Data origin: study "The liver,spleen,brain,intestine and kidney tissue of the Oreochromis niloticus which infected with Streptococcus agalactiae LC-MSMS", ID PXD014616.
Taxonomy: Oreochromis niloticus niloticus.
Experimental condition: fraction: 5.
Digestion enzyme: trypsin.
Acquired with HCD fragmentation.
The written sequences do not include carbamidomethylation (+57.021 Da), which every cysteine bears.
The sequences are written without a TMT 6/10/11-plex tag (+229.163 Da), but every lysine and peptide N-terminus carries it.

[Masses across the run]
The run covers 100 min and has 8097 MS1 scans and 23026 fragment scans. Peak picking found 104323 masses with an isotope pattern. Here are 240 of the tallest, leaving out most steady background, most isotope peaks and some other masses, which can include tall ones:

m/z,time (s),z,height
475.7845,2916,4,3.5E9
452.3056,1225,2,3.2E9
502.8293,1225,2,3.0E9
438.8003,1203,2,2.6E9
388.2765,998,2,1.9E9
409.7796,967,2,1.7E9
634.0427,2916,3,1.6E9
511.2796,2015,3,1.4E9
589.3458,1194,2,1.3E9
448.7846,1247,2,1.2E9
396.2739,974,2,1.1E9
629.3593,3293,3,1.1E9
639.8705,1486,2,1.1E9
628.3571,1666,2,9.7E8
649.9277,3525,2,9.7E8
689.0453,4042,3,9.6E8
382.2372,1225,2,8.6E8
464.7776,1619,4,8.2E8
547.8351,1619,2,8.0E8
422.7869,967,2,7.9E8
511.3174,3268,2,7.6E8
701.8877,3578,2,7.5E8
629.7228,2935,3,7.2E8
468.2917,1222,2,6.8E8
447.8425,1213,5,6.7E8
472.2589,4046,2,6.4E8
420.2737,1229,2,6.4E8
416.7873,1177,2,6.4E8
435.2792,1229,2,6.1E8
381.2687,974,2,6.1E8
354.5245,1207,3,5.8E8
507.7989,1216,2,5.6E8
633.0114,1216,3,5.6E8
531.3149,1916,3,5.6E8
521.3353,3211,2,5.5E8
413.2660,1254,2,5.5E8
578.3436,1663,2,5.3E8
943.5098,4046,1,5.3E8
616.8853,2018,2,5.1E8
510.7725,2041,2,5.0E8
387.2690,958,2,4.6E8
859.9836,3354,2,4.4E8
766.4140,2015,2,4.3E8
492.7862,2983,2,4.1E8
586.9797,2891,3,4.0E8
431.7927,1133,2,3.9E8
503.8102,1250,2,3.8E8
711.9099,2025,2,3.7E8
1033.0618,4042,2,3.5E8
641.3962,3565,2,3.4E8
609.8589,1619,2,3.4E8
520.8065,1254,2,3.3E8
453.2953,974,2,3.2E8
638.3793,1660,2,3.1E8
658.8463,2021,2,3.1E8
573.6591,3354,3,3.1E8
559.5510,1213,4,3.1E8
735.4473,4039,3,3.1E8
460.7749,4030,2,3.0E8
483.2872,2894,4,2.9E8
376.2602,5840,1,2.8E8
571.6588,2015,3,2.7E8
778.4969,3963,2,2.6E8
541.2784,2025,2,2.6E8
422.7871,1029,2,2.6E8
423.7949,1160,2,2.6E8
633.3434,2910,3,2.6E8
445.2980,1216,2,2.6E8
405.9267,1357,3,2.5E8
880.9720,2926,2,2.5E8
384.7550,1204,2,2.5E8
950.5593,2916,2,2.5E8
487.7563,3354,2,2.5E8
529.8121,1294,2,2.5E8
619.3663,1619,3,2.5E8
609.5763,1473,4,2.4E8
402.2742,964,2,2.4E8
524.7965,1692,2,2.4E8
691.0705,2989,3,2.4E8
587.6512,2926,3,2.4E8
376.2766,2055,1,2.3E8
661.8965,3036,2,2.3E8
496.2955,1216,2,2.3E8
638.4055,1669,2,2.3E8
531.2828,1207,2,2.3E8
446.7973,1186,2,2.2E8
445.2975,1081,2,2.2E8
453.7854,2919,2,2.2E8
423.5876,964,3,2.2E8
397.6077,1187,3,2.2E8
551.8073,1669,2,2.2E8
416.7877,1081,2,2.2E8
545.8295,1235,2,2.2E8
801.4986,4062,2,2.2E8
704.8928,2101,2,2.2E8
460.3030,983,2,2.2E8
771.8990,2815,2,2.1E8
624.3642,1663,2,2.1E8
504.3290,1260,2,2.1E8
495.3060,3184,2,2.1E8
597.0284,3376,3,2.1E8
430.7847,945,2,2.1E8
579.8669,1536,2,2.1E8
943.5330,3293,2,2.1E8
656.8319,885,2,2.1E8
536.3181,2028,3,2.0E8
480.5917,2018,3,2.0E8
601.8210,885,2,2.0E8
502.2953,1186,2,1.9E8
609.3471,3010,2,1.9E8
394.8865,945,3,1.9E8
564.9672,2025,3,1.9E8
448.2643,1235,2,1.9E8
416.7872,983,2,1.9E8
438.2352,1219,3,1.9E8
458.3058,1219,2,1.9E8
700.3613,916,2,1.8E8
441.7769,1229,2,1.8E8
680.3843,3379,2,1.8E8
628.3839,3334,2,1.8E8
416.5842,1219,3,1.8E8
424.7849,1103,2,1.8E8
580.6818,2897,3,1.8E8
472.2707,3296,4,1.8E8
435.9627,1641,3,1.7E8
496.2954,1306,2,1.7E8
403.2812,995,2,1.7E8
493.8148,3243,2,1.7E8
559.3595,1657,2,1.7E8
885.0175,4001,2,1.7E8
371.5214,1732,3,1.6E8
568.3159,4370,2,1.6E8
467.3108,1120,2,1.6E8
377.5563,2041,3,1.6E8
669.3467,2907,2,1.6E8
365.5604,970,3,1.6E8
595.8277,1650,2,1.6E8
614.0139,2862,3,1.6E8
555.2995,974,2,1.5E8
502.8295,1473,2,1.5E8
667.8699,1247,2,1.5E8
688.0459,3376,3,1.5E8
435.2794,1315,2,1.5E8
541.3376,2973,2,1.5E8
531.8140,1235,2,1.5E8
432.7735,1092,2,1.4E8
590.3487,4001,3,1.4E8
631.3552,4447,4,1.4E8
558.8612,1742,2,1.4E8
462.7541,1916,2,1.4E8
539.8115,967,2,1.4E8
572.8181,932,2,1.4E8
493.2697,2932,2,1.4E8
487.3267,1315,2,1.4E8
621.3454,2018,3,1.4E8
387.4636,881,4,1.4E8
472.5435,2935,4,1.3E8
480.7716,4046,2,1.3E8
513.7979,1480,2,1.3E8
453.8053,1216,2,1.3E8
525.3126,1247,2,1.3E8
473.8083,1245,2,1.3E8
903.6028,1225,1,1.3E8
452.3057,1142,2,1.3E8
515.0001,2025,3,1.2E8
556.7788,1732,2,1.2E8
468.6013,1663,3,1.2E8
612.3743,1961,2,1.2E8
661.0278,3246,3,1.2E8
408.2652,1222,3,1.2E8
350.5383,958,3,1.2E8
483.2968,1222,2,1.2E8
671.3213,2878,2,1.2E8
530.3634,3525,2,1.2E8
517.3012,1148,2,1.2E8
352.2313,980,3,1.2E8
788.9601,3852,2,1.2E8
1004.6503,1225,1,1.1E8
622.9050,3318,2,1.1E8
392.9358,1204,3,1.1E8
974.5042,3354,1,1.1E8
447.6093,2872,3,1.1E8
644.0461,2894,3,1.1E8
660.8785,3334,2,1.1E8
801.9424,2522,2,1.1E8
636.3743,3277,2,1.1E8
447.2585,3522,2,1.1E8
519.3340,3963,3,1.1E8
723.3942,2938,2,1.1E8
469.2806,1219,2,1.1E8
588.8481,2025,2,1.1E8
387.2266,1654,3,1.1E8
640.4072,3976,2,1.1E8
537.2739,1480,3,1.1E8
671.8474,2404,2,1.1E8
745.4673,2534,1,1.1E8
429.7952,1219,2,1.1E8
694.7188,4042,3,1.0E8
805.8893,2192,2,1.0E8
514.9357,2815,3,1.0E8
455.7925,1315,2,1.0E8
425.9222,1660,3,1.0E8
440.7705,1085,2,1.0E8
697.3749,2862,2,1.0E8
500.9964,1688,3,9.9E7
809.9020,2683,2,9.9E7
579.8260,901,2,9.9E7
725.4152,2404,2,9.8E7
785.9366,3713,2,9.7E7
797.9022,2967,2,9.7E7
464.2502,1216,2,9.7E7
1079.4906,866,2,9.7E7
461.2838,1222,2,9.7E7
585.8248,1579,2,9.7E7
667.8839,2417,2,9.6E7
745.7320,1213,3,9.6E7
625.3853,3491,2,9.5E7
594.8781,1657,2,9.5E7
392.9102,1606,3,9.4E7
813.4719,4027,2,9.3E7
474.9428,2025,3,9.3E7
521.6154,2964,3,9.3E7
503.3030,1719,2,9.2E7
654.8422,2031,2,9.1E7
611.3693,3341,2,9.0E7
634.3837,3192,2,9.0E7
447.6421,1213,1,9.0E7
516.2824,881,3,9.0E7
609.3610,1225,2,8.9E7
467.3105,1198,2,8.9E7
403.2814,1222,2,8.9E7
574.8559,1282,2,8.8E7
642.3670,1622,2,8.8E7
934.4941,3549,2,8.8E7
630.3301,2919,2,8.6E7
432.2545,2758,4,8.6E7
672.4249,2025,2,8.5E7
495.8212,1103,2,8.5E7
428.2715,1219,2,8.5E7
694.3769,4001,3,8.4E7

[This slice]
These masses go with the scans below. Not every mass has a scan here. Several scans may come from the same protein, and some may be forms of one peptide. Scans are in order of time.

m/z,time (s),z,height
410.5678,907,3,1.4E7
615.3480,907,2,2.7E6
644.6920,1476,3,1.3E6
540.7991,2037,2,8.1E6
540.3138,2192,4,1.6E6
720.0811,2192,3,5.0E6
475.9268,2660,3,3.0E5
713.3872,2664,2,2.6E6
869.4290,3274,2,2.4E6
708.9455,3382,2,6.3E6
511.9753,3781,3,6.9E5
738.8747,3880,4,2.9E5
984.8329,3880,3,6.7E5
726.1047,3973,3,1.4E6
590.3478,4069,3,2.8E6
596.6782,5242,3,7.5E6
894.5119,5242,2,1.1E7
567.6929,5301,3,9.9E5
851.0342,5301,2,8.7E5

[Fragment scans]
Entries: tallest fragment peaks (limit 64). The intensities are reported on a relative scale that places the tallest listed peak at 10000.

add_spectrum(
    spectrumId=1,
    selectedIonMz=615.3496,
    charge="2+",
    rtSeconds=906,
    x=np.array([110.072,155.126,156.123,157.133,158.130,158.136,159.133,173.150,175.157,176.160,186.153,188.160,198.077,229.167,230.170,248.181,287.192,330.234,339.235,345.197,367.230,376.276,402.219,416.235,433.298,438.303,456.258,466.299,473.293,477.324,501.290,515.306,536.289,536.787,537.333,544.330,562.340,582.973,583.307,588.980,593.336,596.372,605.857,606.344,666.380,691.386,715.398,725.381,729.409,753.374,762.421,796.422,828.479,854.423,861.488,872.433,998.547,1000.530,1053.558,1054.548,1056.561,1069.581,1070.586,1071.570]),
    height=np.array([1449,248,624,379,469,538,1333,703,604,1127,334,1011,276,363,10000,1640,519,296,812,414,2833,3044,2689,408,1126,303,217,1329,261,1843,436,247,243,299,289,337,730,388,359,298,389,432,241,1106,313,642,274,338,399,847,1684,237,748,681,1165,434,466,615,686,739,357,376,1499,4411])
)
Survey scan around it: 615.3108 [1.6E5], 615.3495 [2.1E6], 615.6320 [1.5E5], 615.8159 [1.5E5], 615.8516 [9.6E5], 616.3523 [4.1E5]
Fragment matches: 110.072 imm H; 230.170 whole tag; 287.192 b(1); 376.276 y(1); 402.219 b(2); 473.293 a(3); 477.324 y(2); 501.290 b(3); 596.372 y(3)-H2O; 606.344 prec-H2O(2+); 725.381 a(5); 729.409 y(4); 753.374 b(5); 828.479 y(5); 854.423 b(6)
Interpretation: GDVDHTK (confidence 85%)
From: Hydroxysteroid (11-beta) dehydrogenase 1-like a (LOC100703009, A0A669BPX0)

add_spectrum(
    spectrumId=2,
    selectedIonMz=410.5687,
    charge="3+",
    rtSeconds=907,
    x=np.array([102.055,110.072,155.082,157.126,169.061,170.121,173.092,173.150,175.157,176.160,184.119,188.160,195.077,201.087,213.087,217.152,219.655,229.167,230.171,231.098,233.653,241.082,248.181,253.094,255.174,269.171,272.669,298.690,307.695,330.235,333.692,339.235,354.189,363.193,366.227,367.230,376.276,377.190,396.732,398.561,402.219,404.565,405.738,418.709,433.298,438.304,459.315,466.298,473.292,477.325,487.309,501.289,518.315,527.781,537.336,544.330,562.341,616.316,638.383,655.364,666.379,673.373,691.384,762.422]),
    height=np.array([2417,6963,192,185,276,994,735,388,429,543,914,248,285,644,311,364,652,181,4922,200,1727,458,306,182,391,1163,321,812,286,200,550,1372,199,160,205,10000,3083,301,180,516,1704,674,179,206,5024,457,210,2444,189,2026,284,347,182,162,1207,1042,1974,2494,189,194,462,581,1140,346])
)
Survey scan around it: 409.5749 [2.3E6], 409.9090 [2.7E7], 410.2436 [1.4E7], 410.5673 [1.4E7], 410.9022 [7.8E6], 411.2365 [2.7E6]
Same neutral mass as scan 1, in a different charge state and at about the same time. Recurring here: that scan's b(2), b(3), y(1) and y(2).
Fragment matches: 110.072 imm H; 230.171 whole tag; 298.690 y(3)-H2O(2+); 307.695 y(3)(2+); 376.276 y(1); 377.190 b(5)(2+); 402.219 b(2); 404.565 prec-H2O(3+); 405.738 y(5)-H2O(2+); 418.709 b(6)-H2O(2+); 459.315 y(2)-H2O; 473.292 a(3); 477.325 y(2); 501.289 b(3); 616.316 b(4)
Interpretation: GDVDHTK (confidence 98%)
From: Hydroxysteroid (11-beta) dehydrogenase 1-like a (LOC100703009, A0A669BPX0)

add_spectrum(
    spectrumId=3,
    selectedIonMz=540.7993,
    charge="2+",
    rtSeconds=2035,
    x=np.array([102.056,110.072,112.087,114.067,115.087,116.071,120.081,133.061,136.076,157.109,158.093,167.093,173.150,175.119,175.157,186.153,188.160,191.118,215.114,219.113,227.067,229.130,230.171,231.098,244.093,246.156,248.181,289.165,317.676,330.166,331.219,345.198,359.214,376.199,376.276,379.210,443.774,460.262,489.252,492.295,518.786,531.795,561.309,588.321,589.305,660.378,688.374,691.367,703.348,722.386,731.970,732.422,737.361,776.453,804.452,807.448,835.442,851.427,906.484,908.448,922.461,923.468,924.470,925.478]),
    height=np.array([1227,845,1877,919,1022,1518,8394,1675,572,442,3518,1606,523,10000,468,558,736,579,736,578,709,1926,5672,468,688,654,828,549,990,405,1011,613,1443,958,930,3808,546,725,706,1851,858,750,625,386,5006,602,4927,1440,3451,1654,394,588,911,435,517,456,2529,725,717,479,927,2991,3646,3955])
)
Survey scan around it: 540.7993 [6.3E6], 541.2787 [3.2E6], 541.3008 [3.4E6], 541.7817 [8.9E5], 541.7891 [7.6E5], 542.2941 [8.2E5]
Fragment matches: 102.056 imm E; 112.087 imm R-NH3; 120.081 imm F; 157.109 y(1)-H2O; 158.093 y(1)-NH3; 175.119 y(1); 191.118 internal FA-CO; 219.113 internal FA; 229.130 y(2)-NH3; 230.171 whole tag; 231.098 internal TE; 246.156 y(2); 330.166 internal TEV; 331.219 a(1); 359.214 b(1); 376.199 y(3)-NH3; 460.262 b(2); 492.295 y(4); 531.795 prec-H2O(2+); 561.309 a(3); 589.305 b(3); 660.378 a(4); 688.374 b(4); 722.386 y(6); 807.448 a(5); 835.442 b(5); 906.484 b(6)
Interpretation: ETEVFAR (confidence 99%)
From: Vacuolar protein sorting 13 homolog C (VPS13C, I3J5B0)

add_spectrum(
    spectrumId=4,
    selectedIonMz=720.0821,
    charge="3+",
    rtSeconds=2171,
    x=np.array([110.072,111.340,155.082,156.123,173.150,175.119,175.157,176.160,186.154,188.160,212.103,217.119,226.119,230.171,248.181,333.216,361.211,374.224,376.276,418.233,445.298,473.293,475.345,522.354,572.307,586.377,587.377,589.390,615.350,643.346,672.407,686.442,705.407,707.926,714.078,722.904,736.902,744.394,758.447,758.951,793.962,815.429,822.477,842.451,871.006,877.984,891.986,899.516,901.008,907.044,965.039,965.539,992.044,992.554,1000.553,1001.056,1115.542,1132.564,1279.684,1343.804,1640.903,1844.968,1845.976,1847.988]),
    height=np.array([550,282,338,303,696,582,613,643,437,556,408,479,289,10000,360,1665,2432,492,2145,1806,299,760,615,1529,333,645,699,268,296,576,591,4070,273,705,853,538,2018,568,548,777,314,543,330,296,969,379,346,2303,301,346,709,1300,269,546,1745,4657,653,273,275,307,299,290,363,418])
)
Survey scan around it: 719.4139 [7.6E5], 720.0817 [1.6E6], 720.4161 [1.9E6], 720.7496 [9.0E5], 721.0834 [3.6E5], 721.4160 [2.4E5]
Fragment matches: 155.082 internal GP; 212.103 internal PN; 226.119 internal PGA; 230.171 whole tag; 333.216 a(1); 361.211 b(1); 376.276 y(1); 418.233 b(2); 475.345 y(2); 522.354 y(5)(2+); 572.307 b(4); 589.390 y(3); 615.350 a(5); 643.346 b(5); 672.407 y(9)(2+); 686.442 y(4); 707.926 y(10)(2+); 714.078 prec-H2O(3+); 736.902 b(12)(2+); 744.394 b(6); 758.447 y(11)(2+); 758.951 y(11)(2+) iso1; 793.962 y(12)(2+); 815.429 b(7); 822.477 y(13)(2+); 842.451 b(14)(2+); 871.006 y(14)(2+); 891.986 b(15)(2+); 899.516 y(15)(2+); 1115.542 b(11); 1343.804 y(9)
Interpretation: MGPGATAGGGEKPNVK (confidence 99%)
From: RAB1A, member RAS oncogene family b (LOC100690603, A0A669ELX0)

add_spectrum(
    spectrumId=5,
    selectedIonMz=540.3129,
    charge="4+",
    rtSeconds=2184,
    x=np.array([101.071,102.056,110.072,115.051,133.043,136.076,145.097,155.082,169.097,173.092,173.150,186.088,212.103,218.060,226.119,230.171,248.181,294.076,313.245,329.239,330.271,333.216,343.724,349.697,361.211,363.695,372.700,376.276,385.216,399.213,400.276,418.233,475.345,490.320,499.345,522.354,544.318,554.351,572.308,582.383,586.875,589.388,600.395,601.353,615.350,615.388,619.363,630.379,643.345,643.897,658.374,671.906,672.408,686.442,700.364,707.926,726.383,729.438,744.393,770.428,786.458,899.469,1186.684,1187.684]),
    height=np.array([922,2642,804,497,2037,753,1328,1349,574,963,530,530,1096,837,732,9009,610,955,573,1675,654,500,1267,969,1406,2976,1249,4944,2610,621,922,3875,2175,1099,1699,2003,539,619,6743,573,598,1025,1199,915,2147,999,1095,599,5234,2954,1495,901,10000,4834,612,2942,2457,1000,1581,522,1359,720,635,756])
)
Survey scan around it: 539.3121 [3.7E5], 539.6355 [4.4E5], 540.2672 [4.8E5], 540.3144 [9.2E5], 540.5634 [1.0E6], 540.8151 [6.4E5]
The same neutral mass as scan 4, at another charge and at about the same time. Shared peaks include scan 4's b(6), y(1), y(2), y(3), y(4), y(5)(2+), y(9)(2+) and y(10)(2+).
Fragment matches: 102.056 imm E; 115.051 internal GG; 145.097 internal AT-CO; 155.082 internal GP; 173.092 internal AT; 186.088 internal AGG; 212.103 internal PN; 226.119 internal PGA; 230.171 whole tag; 333.216 a(1); 343.724 y(4)(2+); 361.211 b(1); 376.276 y(1); 418.233 b(2); 475.345 y(2); 522.354 y(5)(2+); 572.308 b(4); 586.875 y(6)(2+); 589.388 y(3); 601.353 internal GGEK; 615.350 a(5); 615.388 y(7)(2+); 643.345 b(5); 643.897 y(8)(2+); 672.408 y(9)(2+); 686.442 y(4); 707.926 y(10)(2+); 726.383 b(6)-H2O; 744.393 b(6)
Interpretation: MGPGATAGGGEKPNVK (confidence 99%)
From: RAB1A, member RAS oncogene family b (LOC100690603, A0A669ELX0)

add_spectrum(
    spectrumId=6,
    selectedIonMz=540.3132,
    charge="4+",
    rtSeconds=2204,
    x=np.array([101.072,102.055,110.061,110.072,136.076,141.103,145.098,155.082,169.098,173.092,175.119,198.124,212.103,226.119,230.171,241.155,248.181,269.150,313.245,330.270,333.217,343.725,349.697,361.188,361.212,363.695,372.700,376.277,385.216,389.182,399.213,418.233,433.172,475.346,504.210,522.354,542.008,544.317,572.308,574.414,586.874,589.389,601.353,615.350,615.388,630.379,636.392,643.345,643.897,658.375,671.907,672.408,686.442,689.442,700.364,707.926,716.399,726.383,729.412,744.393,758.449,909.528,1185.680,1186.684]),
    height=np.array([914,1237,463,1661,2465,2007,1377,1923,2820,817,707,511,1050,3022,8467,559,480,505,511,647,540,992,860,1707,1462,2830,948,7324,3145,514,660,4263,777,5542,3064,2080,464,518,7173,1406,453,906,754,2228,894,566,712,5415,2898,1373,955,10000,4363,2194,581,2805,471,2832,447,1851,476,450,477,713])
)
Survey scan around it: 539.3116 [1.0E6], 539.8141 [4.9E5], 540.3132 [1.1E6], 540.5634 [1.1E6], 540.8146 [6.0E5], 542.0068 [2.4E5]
Same neutral mass as scan 4, at another charge. Recurring here: scan 4's y(1), y(2), y(3), y(4), y(5)(2+), y(9)(2+), y(10)(2+) and y(11)(2+).
Fragment matches: 102.055 imm E; 145.098 internal AT-CO; 155.082 internal GP; 173.092 internal AT; 212.103 internal PN; 226.119 internal PGA; 230.171 whole tag; 333.217 a(1); 343.725 y(4)(2+); 361.212 b(1); 376.277 y(1); 418.233 b(2); 475.346 y(2); 522.354 y(5)(2+); 544.317 a(4); 572.308 b(4); 586.874 y(6)(2+); 589.389 y(3); 601.353 internal GGEK; 615.350 a(5); 615.388 y(7)(2+); 643.345 b(5); 643.897 y(8)(2+); 672.408 y(9)(2+); 686.442 y(4); 707.926 y(10)(2+); 716.399 a(6); 726.383 b(6)-H2O; 744.393 b(6); 758.449 y(11)(2+)
Interpretation: MGPGATAGGGEKPNVK (confidence 99%)
From: RAB1A, member RAS oncogene family b (LOC100690603, A0A669ELX0)

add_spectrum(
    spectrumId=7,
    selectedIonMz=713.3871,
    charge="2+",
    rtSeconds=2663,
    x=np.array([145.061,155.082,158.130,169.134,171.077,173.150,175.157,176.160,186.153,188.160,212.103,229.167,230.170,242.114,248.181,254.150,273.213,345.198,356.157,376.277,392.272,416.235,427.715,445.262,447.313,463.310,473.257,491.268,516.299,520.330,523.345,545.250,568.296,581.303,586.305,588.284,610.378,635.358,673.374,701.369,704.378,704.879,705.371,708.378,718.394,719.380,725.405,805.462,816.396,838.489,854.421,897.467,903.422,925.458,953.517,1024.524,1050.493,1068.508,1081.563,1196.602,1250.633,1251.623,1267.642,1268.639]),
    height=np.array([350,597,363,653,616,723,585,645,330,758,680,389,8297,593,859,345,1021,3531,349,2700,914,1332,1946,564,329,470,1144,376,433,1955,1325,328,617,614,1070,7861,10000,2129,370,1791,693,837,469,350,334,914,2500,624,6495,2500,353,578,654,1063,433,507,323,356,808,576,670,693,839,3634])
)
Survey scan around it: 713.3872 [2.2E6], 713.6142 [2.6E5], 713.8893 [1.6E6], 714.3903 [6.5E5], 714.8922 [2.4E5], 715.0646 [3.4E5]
Fragment matches: 230.170 whole tag; 345.198 b(1); 376.277 y(1); 445.262 a(2); 473.257 b(2); 523.345 y(2); 588.284 b(3); 610.378 y(3); 673.374 a(4); 701.369 b(4); 704.378 prec-H2O(2+); 704.879 prec-NH3(2+); 708.378 y(4)-NH3; 725.405 y(4); 816.396 b(5); 838.489 y(5); 903.422 b(6); 953.517 y(6); 1050.493 b(7)
Interpretation: DQDLN(deam)SFK (confidence 99%)
From: Leukotriene A(4) hydrolase (LTA4H, A0A669BD80)

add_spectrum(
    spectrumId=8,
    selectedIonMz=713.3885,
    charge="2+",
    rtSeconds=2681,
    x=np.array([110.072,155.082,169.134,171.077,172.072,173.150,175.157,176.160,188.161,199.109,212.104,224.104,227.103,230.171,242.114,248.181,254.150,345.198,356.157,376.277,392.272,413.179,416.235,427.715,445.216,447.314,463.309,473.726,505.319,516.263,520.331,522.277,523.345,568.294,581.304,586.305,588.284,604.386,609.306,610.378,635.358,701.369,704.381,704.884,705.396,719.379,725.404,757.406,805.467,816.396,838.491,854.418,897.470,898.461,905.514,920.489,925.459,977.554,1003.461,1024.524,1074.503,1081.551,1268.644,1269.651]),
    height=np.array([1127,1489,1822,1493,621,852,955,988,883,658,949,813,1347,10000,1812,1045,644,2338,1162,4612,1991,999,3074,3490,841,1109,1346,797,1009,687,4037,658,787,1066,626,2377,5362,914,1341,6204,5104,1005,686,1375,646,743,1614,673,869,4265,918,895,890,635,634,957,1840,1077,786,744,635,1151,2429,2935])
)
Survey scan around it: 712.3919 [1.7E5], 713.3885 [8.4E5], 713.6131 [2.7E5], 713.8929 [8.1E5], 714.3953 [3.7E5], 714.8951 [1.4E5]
The same precursor as scan 7 and at about the same time. Shared peaks include scan 7's b(3), b(4), b(5), y(1), y(2), y(3), y(4) and y(5).
Fragment matches: 230.171 whole tag; 345.198 b(1); 376.277 y(1); 523.345 y(2); 588.284 b(3); 610.378 y(3); 701.369 b(4); 704.381 prec-H2O(2+); 725.404 y(4); 816.396 b(5); 838.491 y(5)
Interpretation: DQDLN(deam)SFK (confidence 99%)
From: Leukotriene A(4) hydrolase (LTA4H, A0A669BD80)

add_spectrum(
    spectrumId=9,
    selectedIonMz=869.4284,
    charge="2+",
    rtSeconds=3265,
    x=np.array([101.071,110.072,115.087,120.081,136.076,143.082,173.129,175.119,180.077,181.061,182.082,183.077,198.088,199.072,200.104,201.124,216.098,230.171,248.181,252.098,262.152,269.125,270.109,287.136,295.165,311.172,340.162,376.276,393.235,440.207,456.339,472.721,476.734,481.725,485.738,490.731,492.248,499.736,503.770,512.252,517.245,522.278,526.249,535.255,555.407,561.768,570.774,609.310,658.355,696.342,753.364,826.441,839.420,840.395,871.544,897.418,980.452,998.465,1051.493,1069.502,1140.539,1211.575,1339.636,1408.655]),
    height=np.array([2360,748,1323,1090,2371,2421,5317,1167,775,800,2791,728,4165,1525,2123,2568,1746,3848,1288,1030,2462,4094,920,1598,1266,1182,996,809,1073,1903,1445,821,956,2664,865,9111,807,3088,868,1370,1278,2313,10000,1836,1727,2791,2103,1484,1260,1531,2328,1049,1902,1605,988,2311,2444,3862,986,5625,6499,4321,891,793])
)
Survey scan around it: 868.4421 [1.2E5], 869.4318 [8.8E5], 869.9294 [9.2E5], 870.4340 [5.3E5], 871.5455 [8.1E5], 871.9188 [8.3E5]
Fragment matches: -
Interpretation: none found

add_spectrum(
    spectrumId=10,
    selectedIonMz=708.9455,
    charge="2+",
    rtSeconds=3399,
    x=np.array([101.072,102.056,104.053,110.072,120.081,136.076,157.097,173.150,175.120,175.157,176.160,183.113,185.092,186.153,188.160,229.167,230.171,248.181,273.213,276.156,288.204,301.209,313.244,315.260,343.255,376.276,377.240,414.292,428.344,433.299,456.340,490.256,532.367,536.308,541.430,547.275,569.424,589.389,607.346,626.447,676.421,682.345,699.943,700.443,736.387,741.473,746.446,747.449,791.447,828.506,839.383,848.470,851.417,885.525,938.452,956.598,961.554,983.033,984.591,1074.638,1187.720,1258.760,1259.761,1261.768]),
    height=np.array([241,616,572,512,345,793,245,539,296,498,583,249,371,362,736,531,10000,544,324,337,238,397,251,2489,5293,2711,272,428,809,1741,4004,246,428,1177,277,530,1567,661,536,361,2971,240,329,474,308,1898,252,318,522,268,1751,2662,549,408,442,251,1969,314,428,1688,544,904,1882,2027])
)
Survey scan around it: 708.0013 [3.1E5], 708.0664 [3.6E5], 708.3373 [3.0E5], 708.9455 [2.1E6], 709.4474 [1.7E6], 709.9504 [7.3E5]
Fragment matches: 157.097 internal GV; 230.171 whole tag; 315.260 a(1); 343.255 b(1); 376.276 y(1); 428.344 a(2); 433.299 y(2); 456.340 b(2); 532.367 y(3); 541.430 a(3); 569.424 b(3); 589.389 y(4); 626.447 b(4); 676.421 y(5); 699.943 prec-H2O(2+); 700.443 prec-H2O(2+) iso1; 741.473 b(5); 791.447 y(6); 828.506 b(6); 848.470 y(7); 885.525 b(7); 956.598 a(8); 961.554 y(8); 984.591 b(8); 1074.638 y(9)
Interpretation: IILGDSGVGK (confidence 45%); alternatively LLIGDSGVGK (confidence 45%)
The I/L forms fit the peaks equally well.
From: RAB1A, member RAS oncogene family b (LOC100690603, A0A669ELX0)

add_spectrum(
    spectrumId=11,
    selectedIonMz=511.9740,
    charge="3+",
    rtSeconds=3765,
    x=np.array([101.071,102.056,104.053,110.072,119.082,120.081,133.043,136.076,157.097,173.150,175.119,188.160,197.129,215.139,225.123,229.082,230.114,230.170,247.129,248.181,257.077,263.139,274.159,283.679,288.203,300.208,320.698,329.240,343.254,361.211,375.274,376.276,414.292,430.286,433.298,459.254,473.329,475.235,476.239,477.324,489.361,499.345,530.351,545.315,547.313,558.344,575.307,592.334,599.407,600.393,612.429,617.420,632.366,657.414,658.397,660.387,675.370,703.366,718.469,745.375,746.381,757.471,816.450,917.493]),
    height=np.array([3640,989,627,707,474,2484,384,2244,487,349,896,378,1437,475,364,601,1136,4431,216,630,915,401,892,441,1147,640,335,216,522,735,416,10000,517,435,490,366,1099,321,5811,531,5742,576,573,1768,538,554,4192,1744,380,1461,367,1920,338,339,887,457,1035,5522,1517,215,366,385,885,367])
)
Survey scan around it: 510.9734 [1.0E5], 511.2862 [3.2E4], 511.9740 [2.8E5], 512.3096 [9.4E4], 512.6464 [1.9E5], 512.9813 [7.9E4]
Fragment matches: 101.071 imm Q; 104.053 imm M; 197.129 internal LT-H2O; 215.139 internal LT; 230.114 internal TQ; 230.170 whole tag; 361.211 b(1); 376.276 y(1); 476.239 b(2); 489.361 y(2); 547.313 a(3); 575.307 b(3); 599.407 y(3)-H2O; 600.393 y(3)-NH3; 617.420 y(3); 675.370 a(4); 703.366 b(4); 718.469 y(4); 816.450 b(5); 917.493 b(6)
Interpretation: MDVQLTQLK (confidence 99%)
From: Vacuolar protein sorting 13 homolog C (VPS13C, I3J5B0)

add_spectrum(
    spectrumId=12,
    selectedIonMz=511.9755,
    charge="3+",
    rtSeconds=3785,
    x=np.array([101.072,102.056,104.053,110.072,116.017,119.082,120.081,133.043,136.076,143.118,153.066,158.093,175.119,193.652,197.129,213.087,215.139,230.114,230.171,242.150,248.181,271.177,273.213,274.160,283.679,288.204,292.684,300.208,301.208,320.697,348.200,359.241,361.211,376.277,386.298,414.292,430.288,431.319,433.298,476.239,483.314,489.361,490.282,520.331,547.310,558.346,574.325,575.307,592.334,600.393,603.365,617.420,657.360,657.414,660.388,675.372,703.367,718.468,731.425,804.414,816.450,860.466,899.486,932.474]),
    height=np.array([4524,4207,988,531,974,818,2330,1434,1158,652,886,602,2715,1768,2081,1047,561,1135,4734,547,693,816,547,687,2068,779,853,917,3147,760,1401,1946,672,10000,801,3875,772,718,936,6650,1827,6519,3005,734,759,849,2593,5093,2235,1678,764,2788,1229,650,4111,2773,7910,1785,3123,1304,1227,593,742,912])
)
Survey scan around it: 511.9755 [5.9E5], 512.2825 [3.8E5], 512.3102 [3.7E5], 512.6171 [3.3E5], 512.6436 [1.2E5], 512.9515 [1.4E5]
Same precursor as scan 11 and at about the same time. Recurring here: scan 11's b(2), b(3), b(4), b(5), y(1), y(2), y(3) and y(4).
Fragment matches: 101.072 imm Q; 104.053 imm M; 230.171 whole tag; 361.211 b(1); 376.277 y(1); 476.239 b(2); 489.361 y(2); 547.310 a(3); 575.307 b(3); 600.393 y(3)-NH3; 617.420 y(3); 703.367 b(4); 718.468 y(4); 816.450 b(5); 899.486 b(6)-H2O
Interpretation: MDVQLTQLK (confidence 99%)
From: Vacuolar protein sorting 13 homolog C (VPS13C, I3J5B0)
Probably co-isolated: AICTEAGLMALR, charge 3, m/z 512.28; its peaks: 175.119 y(1); 288.204 y(2); 359.241 y(3); 414.292 b(2); 490.282 y(4); 574.325 b(3); 603.365 y(5); 660.388 y(6); 675.372 b(4); 731.425 y(7); 804.414 b(5); 860.466 y(8); 932.474 b(7)

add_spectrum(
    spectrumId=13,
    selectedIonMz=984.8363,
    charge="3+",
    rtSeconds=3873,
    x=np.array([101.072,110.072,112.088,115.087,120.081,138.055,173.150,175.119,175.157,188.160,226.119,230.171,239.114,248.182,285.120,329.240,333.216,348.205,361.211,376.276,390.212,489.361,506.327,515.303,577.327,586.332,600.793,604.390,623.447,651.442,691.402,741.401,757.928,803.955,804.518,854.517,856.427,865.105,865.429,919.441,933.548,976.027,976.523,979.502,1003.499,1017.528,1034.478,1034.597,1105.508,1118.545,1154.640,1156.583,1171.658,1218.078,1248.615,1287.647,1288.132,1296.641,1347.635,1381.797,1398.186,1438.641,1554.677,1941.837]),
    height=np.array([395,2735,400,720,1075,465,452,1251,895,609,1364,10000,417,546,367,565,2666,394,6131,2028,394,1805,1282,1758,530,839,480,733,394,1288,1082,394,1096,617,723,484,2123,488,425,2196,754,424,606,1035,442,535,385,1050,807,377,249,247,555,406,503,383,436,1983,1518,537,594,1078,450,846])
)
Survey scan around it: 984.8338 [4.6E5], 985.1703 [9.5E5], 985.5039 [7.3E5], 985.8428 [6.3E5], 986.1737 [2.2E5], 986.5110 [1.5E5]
Fragment matches: 101.072 imm Q; 112.088 imm R-NH3; 175.119 y(1); 230.171 whole tag; 333.216 a(1); 361.211 b(1); 390.212 y(3); 506.327 b(5)(2+); 651.442 internal PPVK; 691.402 b(8)-H2O(2+); 757.928 b(9)(2+); 919.441 y(8); 1017.528 b(14)(2+); 1034.478 y(9); 1105.508 y(10); 1287.647 y(21)-H2O(2+); 1288.132 y(21)-NH3(2+); 1296.641 y(21)(2+); 1381.797 b(8)-H2O; 1438.641 y(13); 1941.837 y(17)
Interpretation: MPPVKPQYDTTMADACNALSQR (confidence 90%)
From: Leukotriene A(4) hydrolase (LTA4H, A0A669BD80)

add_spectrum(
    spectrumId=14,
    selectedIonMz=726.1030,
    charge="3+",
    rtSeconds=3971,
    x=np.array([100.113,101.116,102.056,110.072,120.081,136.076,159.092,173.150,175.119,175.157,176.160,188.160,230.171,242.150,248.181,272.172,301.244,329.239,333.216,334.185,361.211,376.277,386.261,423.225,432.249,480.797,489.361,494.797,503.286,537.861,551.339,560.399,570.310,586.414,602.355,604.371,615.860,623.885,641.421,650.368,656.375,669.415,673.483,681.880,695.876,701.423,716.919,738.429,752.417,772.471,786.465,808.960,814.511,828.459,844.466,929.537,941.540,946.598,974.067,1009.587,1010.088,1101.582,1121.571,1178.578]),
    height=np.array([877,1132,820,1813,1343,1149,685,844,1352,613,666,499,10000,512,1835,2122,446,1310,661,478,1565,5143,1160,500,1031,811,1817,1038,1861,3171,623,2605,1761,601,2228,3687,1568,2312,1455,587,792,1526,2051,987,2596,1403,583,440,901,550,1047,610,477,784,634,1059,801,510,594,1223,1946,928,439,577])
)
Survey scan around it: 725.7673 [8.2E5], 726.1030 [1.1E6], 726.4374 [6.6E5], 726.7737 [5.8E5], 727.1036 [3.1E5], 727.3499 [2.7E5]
Fragment matches: 230.171 whole tag; 242.150 internal AAV; 333.216 a(1); 361.211 b(1); 376.277 y(1); 432.249 b(2); 503.286 b(3); 537.861 y(5)(2+); 602.355 b(4); 604.371 y(3); 623.885 y(7)(2+); 701.423 b(5); 786.465 b(11)(2+); 814.511 b(6); 929.537 b(7); 1101.582 b(9)
Interpretation: MAAVVIDGDLKPMK at M+1 (confidence 99%)
From: Vacuolar protein sorting 13 homolog C (VPS13C, I3J5B0)

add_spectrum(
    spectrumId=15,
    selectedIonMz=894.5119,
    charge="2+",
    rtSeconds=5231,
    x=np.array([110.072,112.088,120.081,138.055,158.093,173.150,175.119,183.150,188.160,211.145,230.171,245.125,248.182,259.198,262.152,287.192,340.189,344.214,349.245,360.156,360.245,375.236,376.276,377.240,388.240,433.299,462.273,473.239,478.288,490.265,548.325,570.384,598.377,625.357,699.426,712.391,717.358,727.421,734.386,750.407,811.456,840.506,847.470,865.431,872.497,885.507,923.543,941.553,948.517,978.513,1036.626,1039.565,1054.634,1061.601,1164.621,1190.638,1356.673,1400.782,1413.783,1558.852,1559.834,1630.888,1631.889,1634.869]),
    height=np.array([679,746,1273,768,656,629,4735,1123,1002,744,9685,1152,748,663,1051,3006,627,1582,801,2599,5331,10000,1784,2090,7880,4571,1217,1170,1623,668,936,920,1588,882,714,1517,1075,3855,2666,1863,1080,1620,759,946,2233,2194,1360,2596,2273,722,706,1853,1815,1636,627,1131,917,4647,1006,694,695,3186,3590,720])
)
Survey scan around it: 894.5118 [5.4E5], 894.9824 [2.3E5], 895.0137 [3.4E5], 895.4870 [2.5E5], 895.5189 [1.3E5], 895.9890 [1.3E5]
Fragment matches: 112.088 imm R-NH3; 120.081 imm F; 158.093 y(1)-NH3; 175.119 y(1); 183.150 internal PL-CO; 211.145 internal PL; 230.171 whole tag; 245.125 y(2)-NH3; 259.198 a(1); 262.152 y(2); 287.192 b(1); 340.189 internal PLE; 360.156 internal PFD; 360.245 a(2); 375.236 y(3); 388.240 b(2); 473.239 y(4)-NH3; 490.265 y(4); 570.384 a(4); 598.377 b(4); 699.426 a(5); 717.358 y(6)-NH3; 727.421 b(5); 734.386 y(6); 840.506 b(6); 847.470 y(7); 885.507 prec-H2O(2+); 923.543 b(7)-H2O; 941.553 b(7); 948.517 y(8); 1036.626 b(8)-H2O; 1054.634 b(8); 1061.601 y(9); 1190.638 y(10); 1400.782 y(12); 1413.783 b(11)
Interpretation: GTPLEITLPFDLSR (confidence 99%)
From: Leukotriene A(4) hydrolase (LTA4H, A0A669BD80)

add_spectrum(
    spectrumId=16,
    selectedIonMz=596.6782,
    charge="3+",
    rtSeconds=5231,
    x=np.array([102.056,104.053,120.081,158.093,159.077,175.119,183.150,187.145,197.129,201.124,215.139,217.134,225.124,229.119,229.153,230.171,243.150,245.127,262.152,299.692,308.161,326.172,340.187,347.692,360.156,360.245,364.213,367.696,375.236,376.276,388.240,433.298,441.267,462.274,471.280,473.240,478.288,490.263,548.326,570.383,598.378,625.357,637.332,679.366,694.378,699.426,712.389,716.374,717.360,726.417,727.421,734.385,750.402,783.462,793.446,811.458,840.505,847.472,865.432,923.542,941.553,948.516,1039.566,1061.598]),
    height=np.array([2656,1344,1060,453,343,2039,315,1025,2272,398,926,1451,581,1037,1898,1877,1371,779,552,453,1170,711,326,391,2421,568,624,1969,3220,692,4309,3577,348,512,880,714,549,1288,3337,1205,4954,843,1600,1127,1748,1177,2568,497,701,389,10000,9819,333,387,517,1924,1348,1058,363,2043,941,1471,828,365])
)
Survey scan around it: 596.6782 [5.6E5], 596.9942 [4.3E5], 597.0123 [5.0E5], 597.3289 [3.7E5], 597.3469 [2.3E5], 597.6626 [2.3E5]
Same neutral mass as scan 15, at another charge and at about the same time. The peaks in common include that scan's y(1), y(2), y(3), y(4), y(6), y(7), y(8) and y(9).
Fragment matches: 102.056 imm E; 120.081 imm F; 158.093 y(1)-NH3; 175.119 y(1); 187.145 internal IT-CO; 197.129 internal IT-H2O; 201.124 internal LS; 215.139 internal IT; 229.119 internal DL; 230.171 whole tag; 245.127 y(2)-NH3; 262.152 y(2); 340.187 internal PLE; 360.156 internal PFD; 360.245 a(2); 367.696 y(6)(2+); 375.236 y(3); 388.240 b(2); 473.240 y(4)-NH3; 490.263 y(4); 570.383 a(4); 598.378 b(4); 637.332 y(5); 699.426 a(5); 716.374 y(6)-H2O; 717.360 y(6)-NH3; 727.421 b(5); 734.385 y(6); 840.505 b(6); 847.472 y(7); 923.542 b(7)-H2O; 941.553 b(7); 948.516 y(8); 1061.598 y(9)
Interpretation: GTPLEITLPFDLSR (confidence 99%)
From: Leukotriene A(4) hydrolase (LTA4H, A0A669BD80)

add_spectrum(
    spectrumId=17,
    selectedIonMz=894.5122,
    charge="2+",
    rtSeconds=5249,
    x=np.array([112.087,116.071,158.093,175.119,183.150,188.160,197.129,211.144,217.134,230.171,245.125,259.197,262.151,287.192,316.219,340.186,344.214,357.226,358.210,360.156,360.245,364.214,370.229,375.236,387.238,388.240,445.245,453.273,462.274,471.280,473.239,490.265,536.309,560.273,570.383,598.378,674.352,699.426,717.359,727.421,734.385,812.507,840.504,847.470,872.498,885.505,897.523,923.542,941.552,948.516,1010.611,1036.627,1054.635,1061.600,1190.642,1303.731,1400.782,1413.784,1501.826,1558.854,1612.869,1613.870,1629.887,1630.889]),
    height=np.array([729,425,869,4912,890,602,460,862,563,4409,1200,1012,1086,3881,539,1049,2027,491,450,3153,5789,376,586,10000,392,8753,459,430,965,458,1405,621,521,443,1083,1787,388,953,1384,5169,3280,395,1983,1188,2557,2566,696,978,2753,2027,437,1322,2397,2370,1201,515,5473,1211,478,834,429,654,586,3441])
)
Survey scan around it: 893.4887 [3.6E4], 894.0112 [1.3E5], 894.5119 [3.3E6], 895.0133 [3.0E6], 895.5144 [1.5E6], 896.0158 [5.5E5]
Same precursor as scan 15 and at about the same time. Shared peaks include scan 15's y(3), y(4), y(6), y(7), y(8), y(9), y(10) and y(12).
Fragment matches: 112.087 imm R-NH3; 158.093 y(1)-NH3; 175.119 y(1); 183.150 internal PL-CO; 211.144 internal PL; 230.171 whole tag; 245.125 y(2)-NH3; 259.197 a(1); 262.151 y(2); 287.192 b(1); 340.186 internal PLE; 357.226 y(3)-H2O; 358.210 y(3)-NH3; 360.156 internal PFD; 360.245 a(2); 370.229 b(2)-H2O; 375.236 y(3); 388.240 b(2); 453.273 internal PLEI; 473.239 y(4)-NH3; 490.265 y(4); 560.273 internal PFDLS; 570.383 a(4); 598.378 b(4); 699.426 a(5); 717.359 y(6)-NH3; 727.421 b(5); 734.385 y(6); 812.507 a(6); 840.504 b(6); 847.470 y(7); 885.505 prec-H2O(2+); 923.542 b(7)-H2O; 941.552 b(7); 948.516 y(8); 1036.627 b(8)-H2O; 1054.635 b(8); 1061.600 y(9); 1190.642 y(10); 1303.731 y(11); 1400.782 y(12); 1413.784 b(11); 1501.826 y(13)
Interpretation: GTPLEITLPFDLSR (confidence 99%)
From: Leukotriene A(4) hydrolase (LTA4H, A0A669BD80)

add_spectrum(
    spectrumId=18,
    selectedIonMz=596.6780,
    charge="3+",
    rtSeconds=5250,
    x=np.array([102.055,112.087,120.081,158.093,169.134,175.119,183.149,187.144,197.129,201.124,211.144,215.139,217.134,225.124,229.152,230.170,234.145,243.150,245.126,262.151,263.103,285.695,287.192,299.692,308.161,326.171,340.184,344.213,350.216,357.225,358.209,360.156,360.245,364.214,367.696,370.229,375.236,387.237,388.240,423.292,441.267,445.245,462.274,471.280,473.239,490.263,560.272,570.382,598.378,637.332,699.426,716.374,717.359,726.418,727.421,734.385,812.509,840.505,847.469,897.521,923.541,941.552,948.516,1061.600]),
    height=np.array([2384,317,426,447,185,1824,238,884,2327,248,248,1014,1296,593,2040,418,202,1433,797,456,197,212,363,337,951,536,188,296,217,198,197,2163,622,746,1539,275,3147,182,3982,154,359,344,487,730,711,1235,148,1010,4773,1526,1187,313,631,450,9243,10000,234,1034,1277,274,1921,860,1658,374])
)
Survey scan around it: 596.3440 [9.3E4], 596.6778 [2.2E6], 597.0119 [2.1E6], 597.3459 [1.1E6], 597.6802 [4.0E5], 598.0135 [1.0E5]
The same precursor as scan 16 and at about the same time. Shared peaks include that scan's y(3), y(4), y(5), y(6), y(6)(2+), y(7), y(8) and y(9).
Fragment matches: 102.055 imm E; 112.087 imm R-NH3; 120.081 imm F; 158.093 y(1)-NH3; 175.119 y(1); 183.149 internal PL-CO; 187.144 internal IT-CO; 197.129 internal IT-H2O; 201.124 internal LS; 211.144 internal PL; 215.139 internal IT; 230.170 whole tag; 245.126 y(2)-NH3; 262.151 y(2); 263.103 internal FD; 287.192 b(1); 340.184 internal PLE; 357.225 y(3)-H2O; 358.209 y(3)-NH3; 360.156 internal PFD; 360.245 a(2); 367.696 y(6)(2+); 370.229 b(2)-H2O; 375.236 y(3); 388.240 b(2); 473.239 y(4)-NH3; 490.263 y(4); 560.272 internal PFDLS; 570.382 a(4); 598.378 b(4); 637.332 y(5); 699.426 a(5); 716.374 y(6)-H2O; 717.359 y(6)-NH3; 727.421 b(5); 734.385 y(6); 812.509 a(6); 840.505 b(6); 847.469 y(7); 923.541 b(7)-H2O; 941.552 b(7); 948.516 y(8); 1061.600 y(9)
Interpretation: GTPLEITLPFDLSR (confidence 99%)
From: Leukotriene A(4) hydrolase (LTA4H, A0A669BD80)

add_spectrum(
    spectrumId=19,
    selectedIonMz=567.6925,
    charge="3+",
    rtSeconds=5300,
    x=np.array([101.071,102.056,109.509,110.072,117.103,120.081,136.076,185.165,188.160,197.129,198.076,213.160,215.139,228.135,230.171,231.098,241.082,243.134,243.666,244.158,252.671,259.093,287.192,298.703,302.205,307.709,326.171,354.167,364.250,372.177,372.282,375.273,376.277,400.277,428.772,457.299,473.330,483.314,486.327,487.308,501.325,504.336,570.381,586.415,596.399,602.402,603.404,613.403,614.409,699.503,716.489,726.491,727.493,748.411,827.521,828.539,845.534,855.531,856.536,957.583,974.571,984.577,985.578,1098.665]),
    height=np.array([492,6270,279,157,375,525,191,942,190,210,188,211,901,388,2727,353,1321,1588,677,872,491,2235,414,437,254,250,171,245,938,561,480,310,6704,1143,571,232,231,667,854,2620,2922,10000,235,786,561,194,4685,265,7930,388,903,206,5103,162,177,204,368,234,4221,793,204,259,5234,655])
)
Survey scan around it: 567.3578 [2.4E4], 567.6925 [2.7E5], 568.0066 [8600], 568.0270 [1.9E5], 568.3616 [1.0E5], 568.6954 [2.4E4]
Fragment matches: 101.071 imm Q; 102.056 imm E; 185.165 internal LV-CO; 197.129 internal IT-H2O; 213.160 internal LV; 215.139 internal IT; 228.135 internal VQ; 230.171 whole tag; 231.098 internal EE-CO; 241.082 internal EE-H2O; 243.134 internal LE; 244.158 y(2)-NH3(2+); 252.671 y(2)(2+); 259.093 internal EE; 287.192 b(1); 302.205 y(3)(2+); 354.167 internal LEE-H2O; 372.177 internal LEE; 372.282 a(2); 376.277 y(1); 400.277 b(2); 473.330 a(3); 483.314 b(3)-H2O; 486.327 y(2)-H2O; 487.308 y(2)-NH3; 501.325 b(3); 504.336 y(2); 586.415 a(4); 596.399 b(4)-H2O; 603.404 y(3); 614.409 b(4); 699.503 a(5); 716.489 y(4); 727.493 b(5); 827.521 y(5)-H2O; 828.539 a(6); 845.534 y(5); 856.536 b(6); 957.583 a(7); 974.571 y(6); 985.578 b(7); 1098.665 b(8)
Interpretation: GITLLEELVQK (confidence 99%)
From: Mitochondrial fission 1 protein (FIS1, I3JS69)

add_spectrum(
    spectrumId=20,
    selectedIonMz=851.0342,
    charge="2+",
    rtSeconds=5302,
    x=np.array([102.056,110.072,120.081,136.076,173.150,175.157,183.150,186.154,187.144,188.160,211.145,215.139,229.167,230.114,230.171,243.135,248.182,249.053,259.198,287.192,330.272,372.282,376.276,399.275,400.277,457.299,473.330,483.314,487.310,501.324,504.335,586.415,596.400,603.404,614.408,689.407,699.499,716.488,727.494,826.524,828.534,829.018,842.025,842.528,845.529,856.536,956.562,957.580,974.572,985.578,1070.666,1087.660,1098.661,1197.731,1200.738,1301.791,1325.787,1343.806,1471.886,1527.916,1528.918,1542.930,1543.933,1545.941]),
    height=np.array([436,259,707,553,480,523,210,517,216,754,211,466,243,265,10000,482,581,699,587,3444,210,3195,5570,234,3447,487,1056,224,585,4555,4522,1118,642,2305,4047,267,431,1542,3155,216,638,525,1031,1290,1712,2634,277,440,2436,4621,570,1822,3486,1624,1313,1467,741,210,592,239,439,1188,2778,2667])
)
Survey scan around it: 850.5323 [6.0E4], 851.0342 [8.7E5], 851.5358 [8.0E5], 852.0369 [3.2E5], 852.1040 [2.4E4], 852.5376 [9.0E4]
The same neutral mass as scan 19, in a different charge state and at about the same time. Shared peaks include that scan's b(7), b(8), y(1), y(2), y(3), y(4), y(5) and y(6).
Fragment matches: 102.056 imm E; 187.144 internal IT-CO; 215.139 internal IT; 230.171 whole tag; 243.135 internal LE; 259.198 a(1); 287.192 b(1); 372.282 a(2); 376.276 y(1); 400.277 b(2); 473.330 a(3); 483.314 b(3)-H2O; 487.310 y(2)-NH3; 501.324 b(3); 504.335 y(2); 586.415 a(4); 596.400 b(4)-H2O; 603.404 y(3); 614.408 b(4); 699.499 a(5); 716.488 y(4); 727.494 b(5); 842.025 prec-H2O(2+); 842.528 prec-NH3(2+); 845.529 y(5); 856.536 b(6); 956.562 y(6)-H2O; 957.580 a(7); 974.572 y(6); 985.578 b(7); 1070.666 a(8); 1087.660 y(7); 1098.661 b(8); 1197.731 b(9); 1200.738 y(8); 1301.791 y(9); 1325.787 b(10)
Interpretation: GITLLEELVQK (confidence 99%)
From: Mitochondrial fission 1 protein (FIS1, I3JS69)

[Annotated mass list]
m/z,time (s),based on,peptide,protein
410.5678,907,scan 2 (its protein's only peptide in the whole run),GDVDHTK,Hydroxysteroid (11-beta) dehydrogenase 1-like a (A0A669BPX0) (rests on one peptide)
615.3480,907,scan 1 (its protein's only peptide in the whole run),GDVDHTK,Hydroxysteroid (11-beta) dehydrogenase 1-like a (A0A669BPX0) (rests on one peptide)
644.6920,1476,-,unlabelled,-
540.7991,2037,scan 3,ETEVFAR,VPS13C
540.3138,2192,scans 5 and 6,MGPGATAGGGEKPNVK,"RAB1A, member RAS oncogene family b (A0A669ELX0)"
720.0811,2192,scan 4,MGPGATAGGGEKPNVK,"RAB1A, member RAS oncogene family b (A0A669ELX0)"
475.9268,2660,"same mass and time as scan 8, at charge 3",DQDLN(deam)SFK,LTA4H
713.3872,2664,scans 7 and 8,DQDLN(deam)SFK,LTA4H
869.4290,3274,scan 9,unlabelled,-
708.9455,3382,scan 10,IILGDSGVGK (I or L uncertain),"RAB1A, member RAS oncogene family b (A0A669ELX0)"
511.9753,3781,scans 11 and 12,MDVQLTQLK,VPS13C
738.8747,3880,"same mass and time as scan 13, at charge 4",MPPVKPQYDTTMADACNALSQR,LTA4H
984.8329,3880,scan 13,MPPVKPQYDTTMADACNALSQR,LTA4H
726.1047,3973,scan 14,MAAVVIDGDLKPMK at M+1,VPS13C
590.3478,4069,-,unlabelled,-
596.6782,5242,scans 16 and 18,GTPLEITLPFDLSR,LTA4H
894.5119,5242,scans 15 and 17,GTPLEITLPFDLSR,LTA4H
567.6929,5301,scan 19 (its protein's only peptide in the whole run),GITLLEELVQK,FIS1 (rests on one peptide)
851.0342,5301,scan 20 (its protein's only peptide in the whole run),GITLLEELVQK,FIS1 (rests on one peptide)

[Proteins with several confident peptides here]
- Scans 3, 11, 12 and 14: 3 peptides of Vacuolar protein sorting 13 homolog C (VPS13C, I3J5B0). These scans cover residues 1017-1023, 1187-1195 and 1707-1720 of its 3521 residues.
- Scans 4, 5, 6 and 10: 2 peptides of RAB1A, member RAS oncogene family b (LOC100690603, A0A669ELX0). These scans cover residues 24-33 and 185-200 of its 215 residues.
- Scans 7, 8, 13, 15, 16, 17 and 18: 3 peptides of Leukotriene A(4) hydrolase (LTA4H, A0A669BD80). These scans cover residues 108-121, 478-499 and 505-512 of its 642 residues.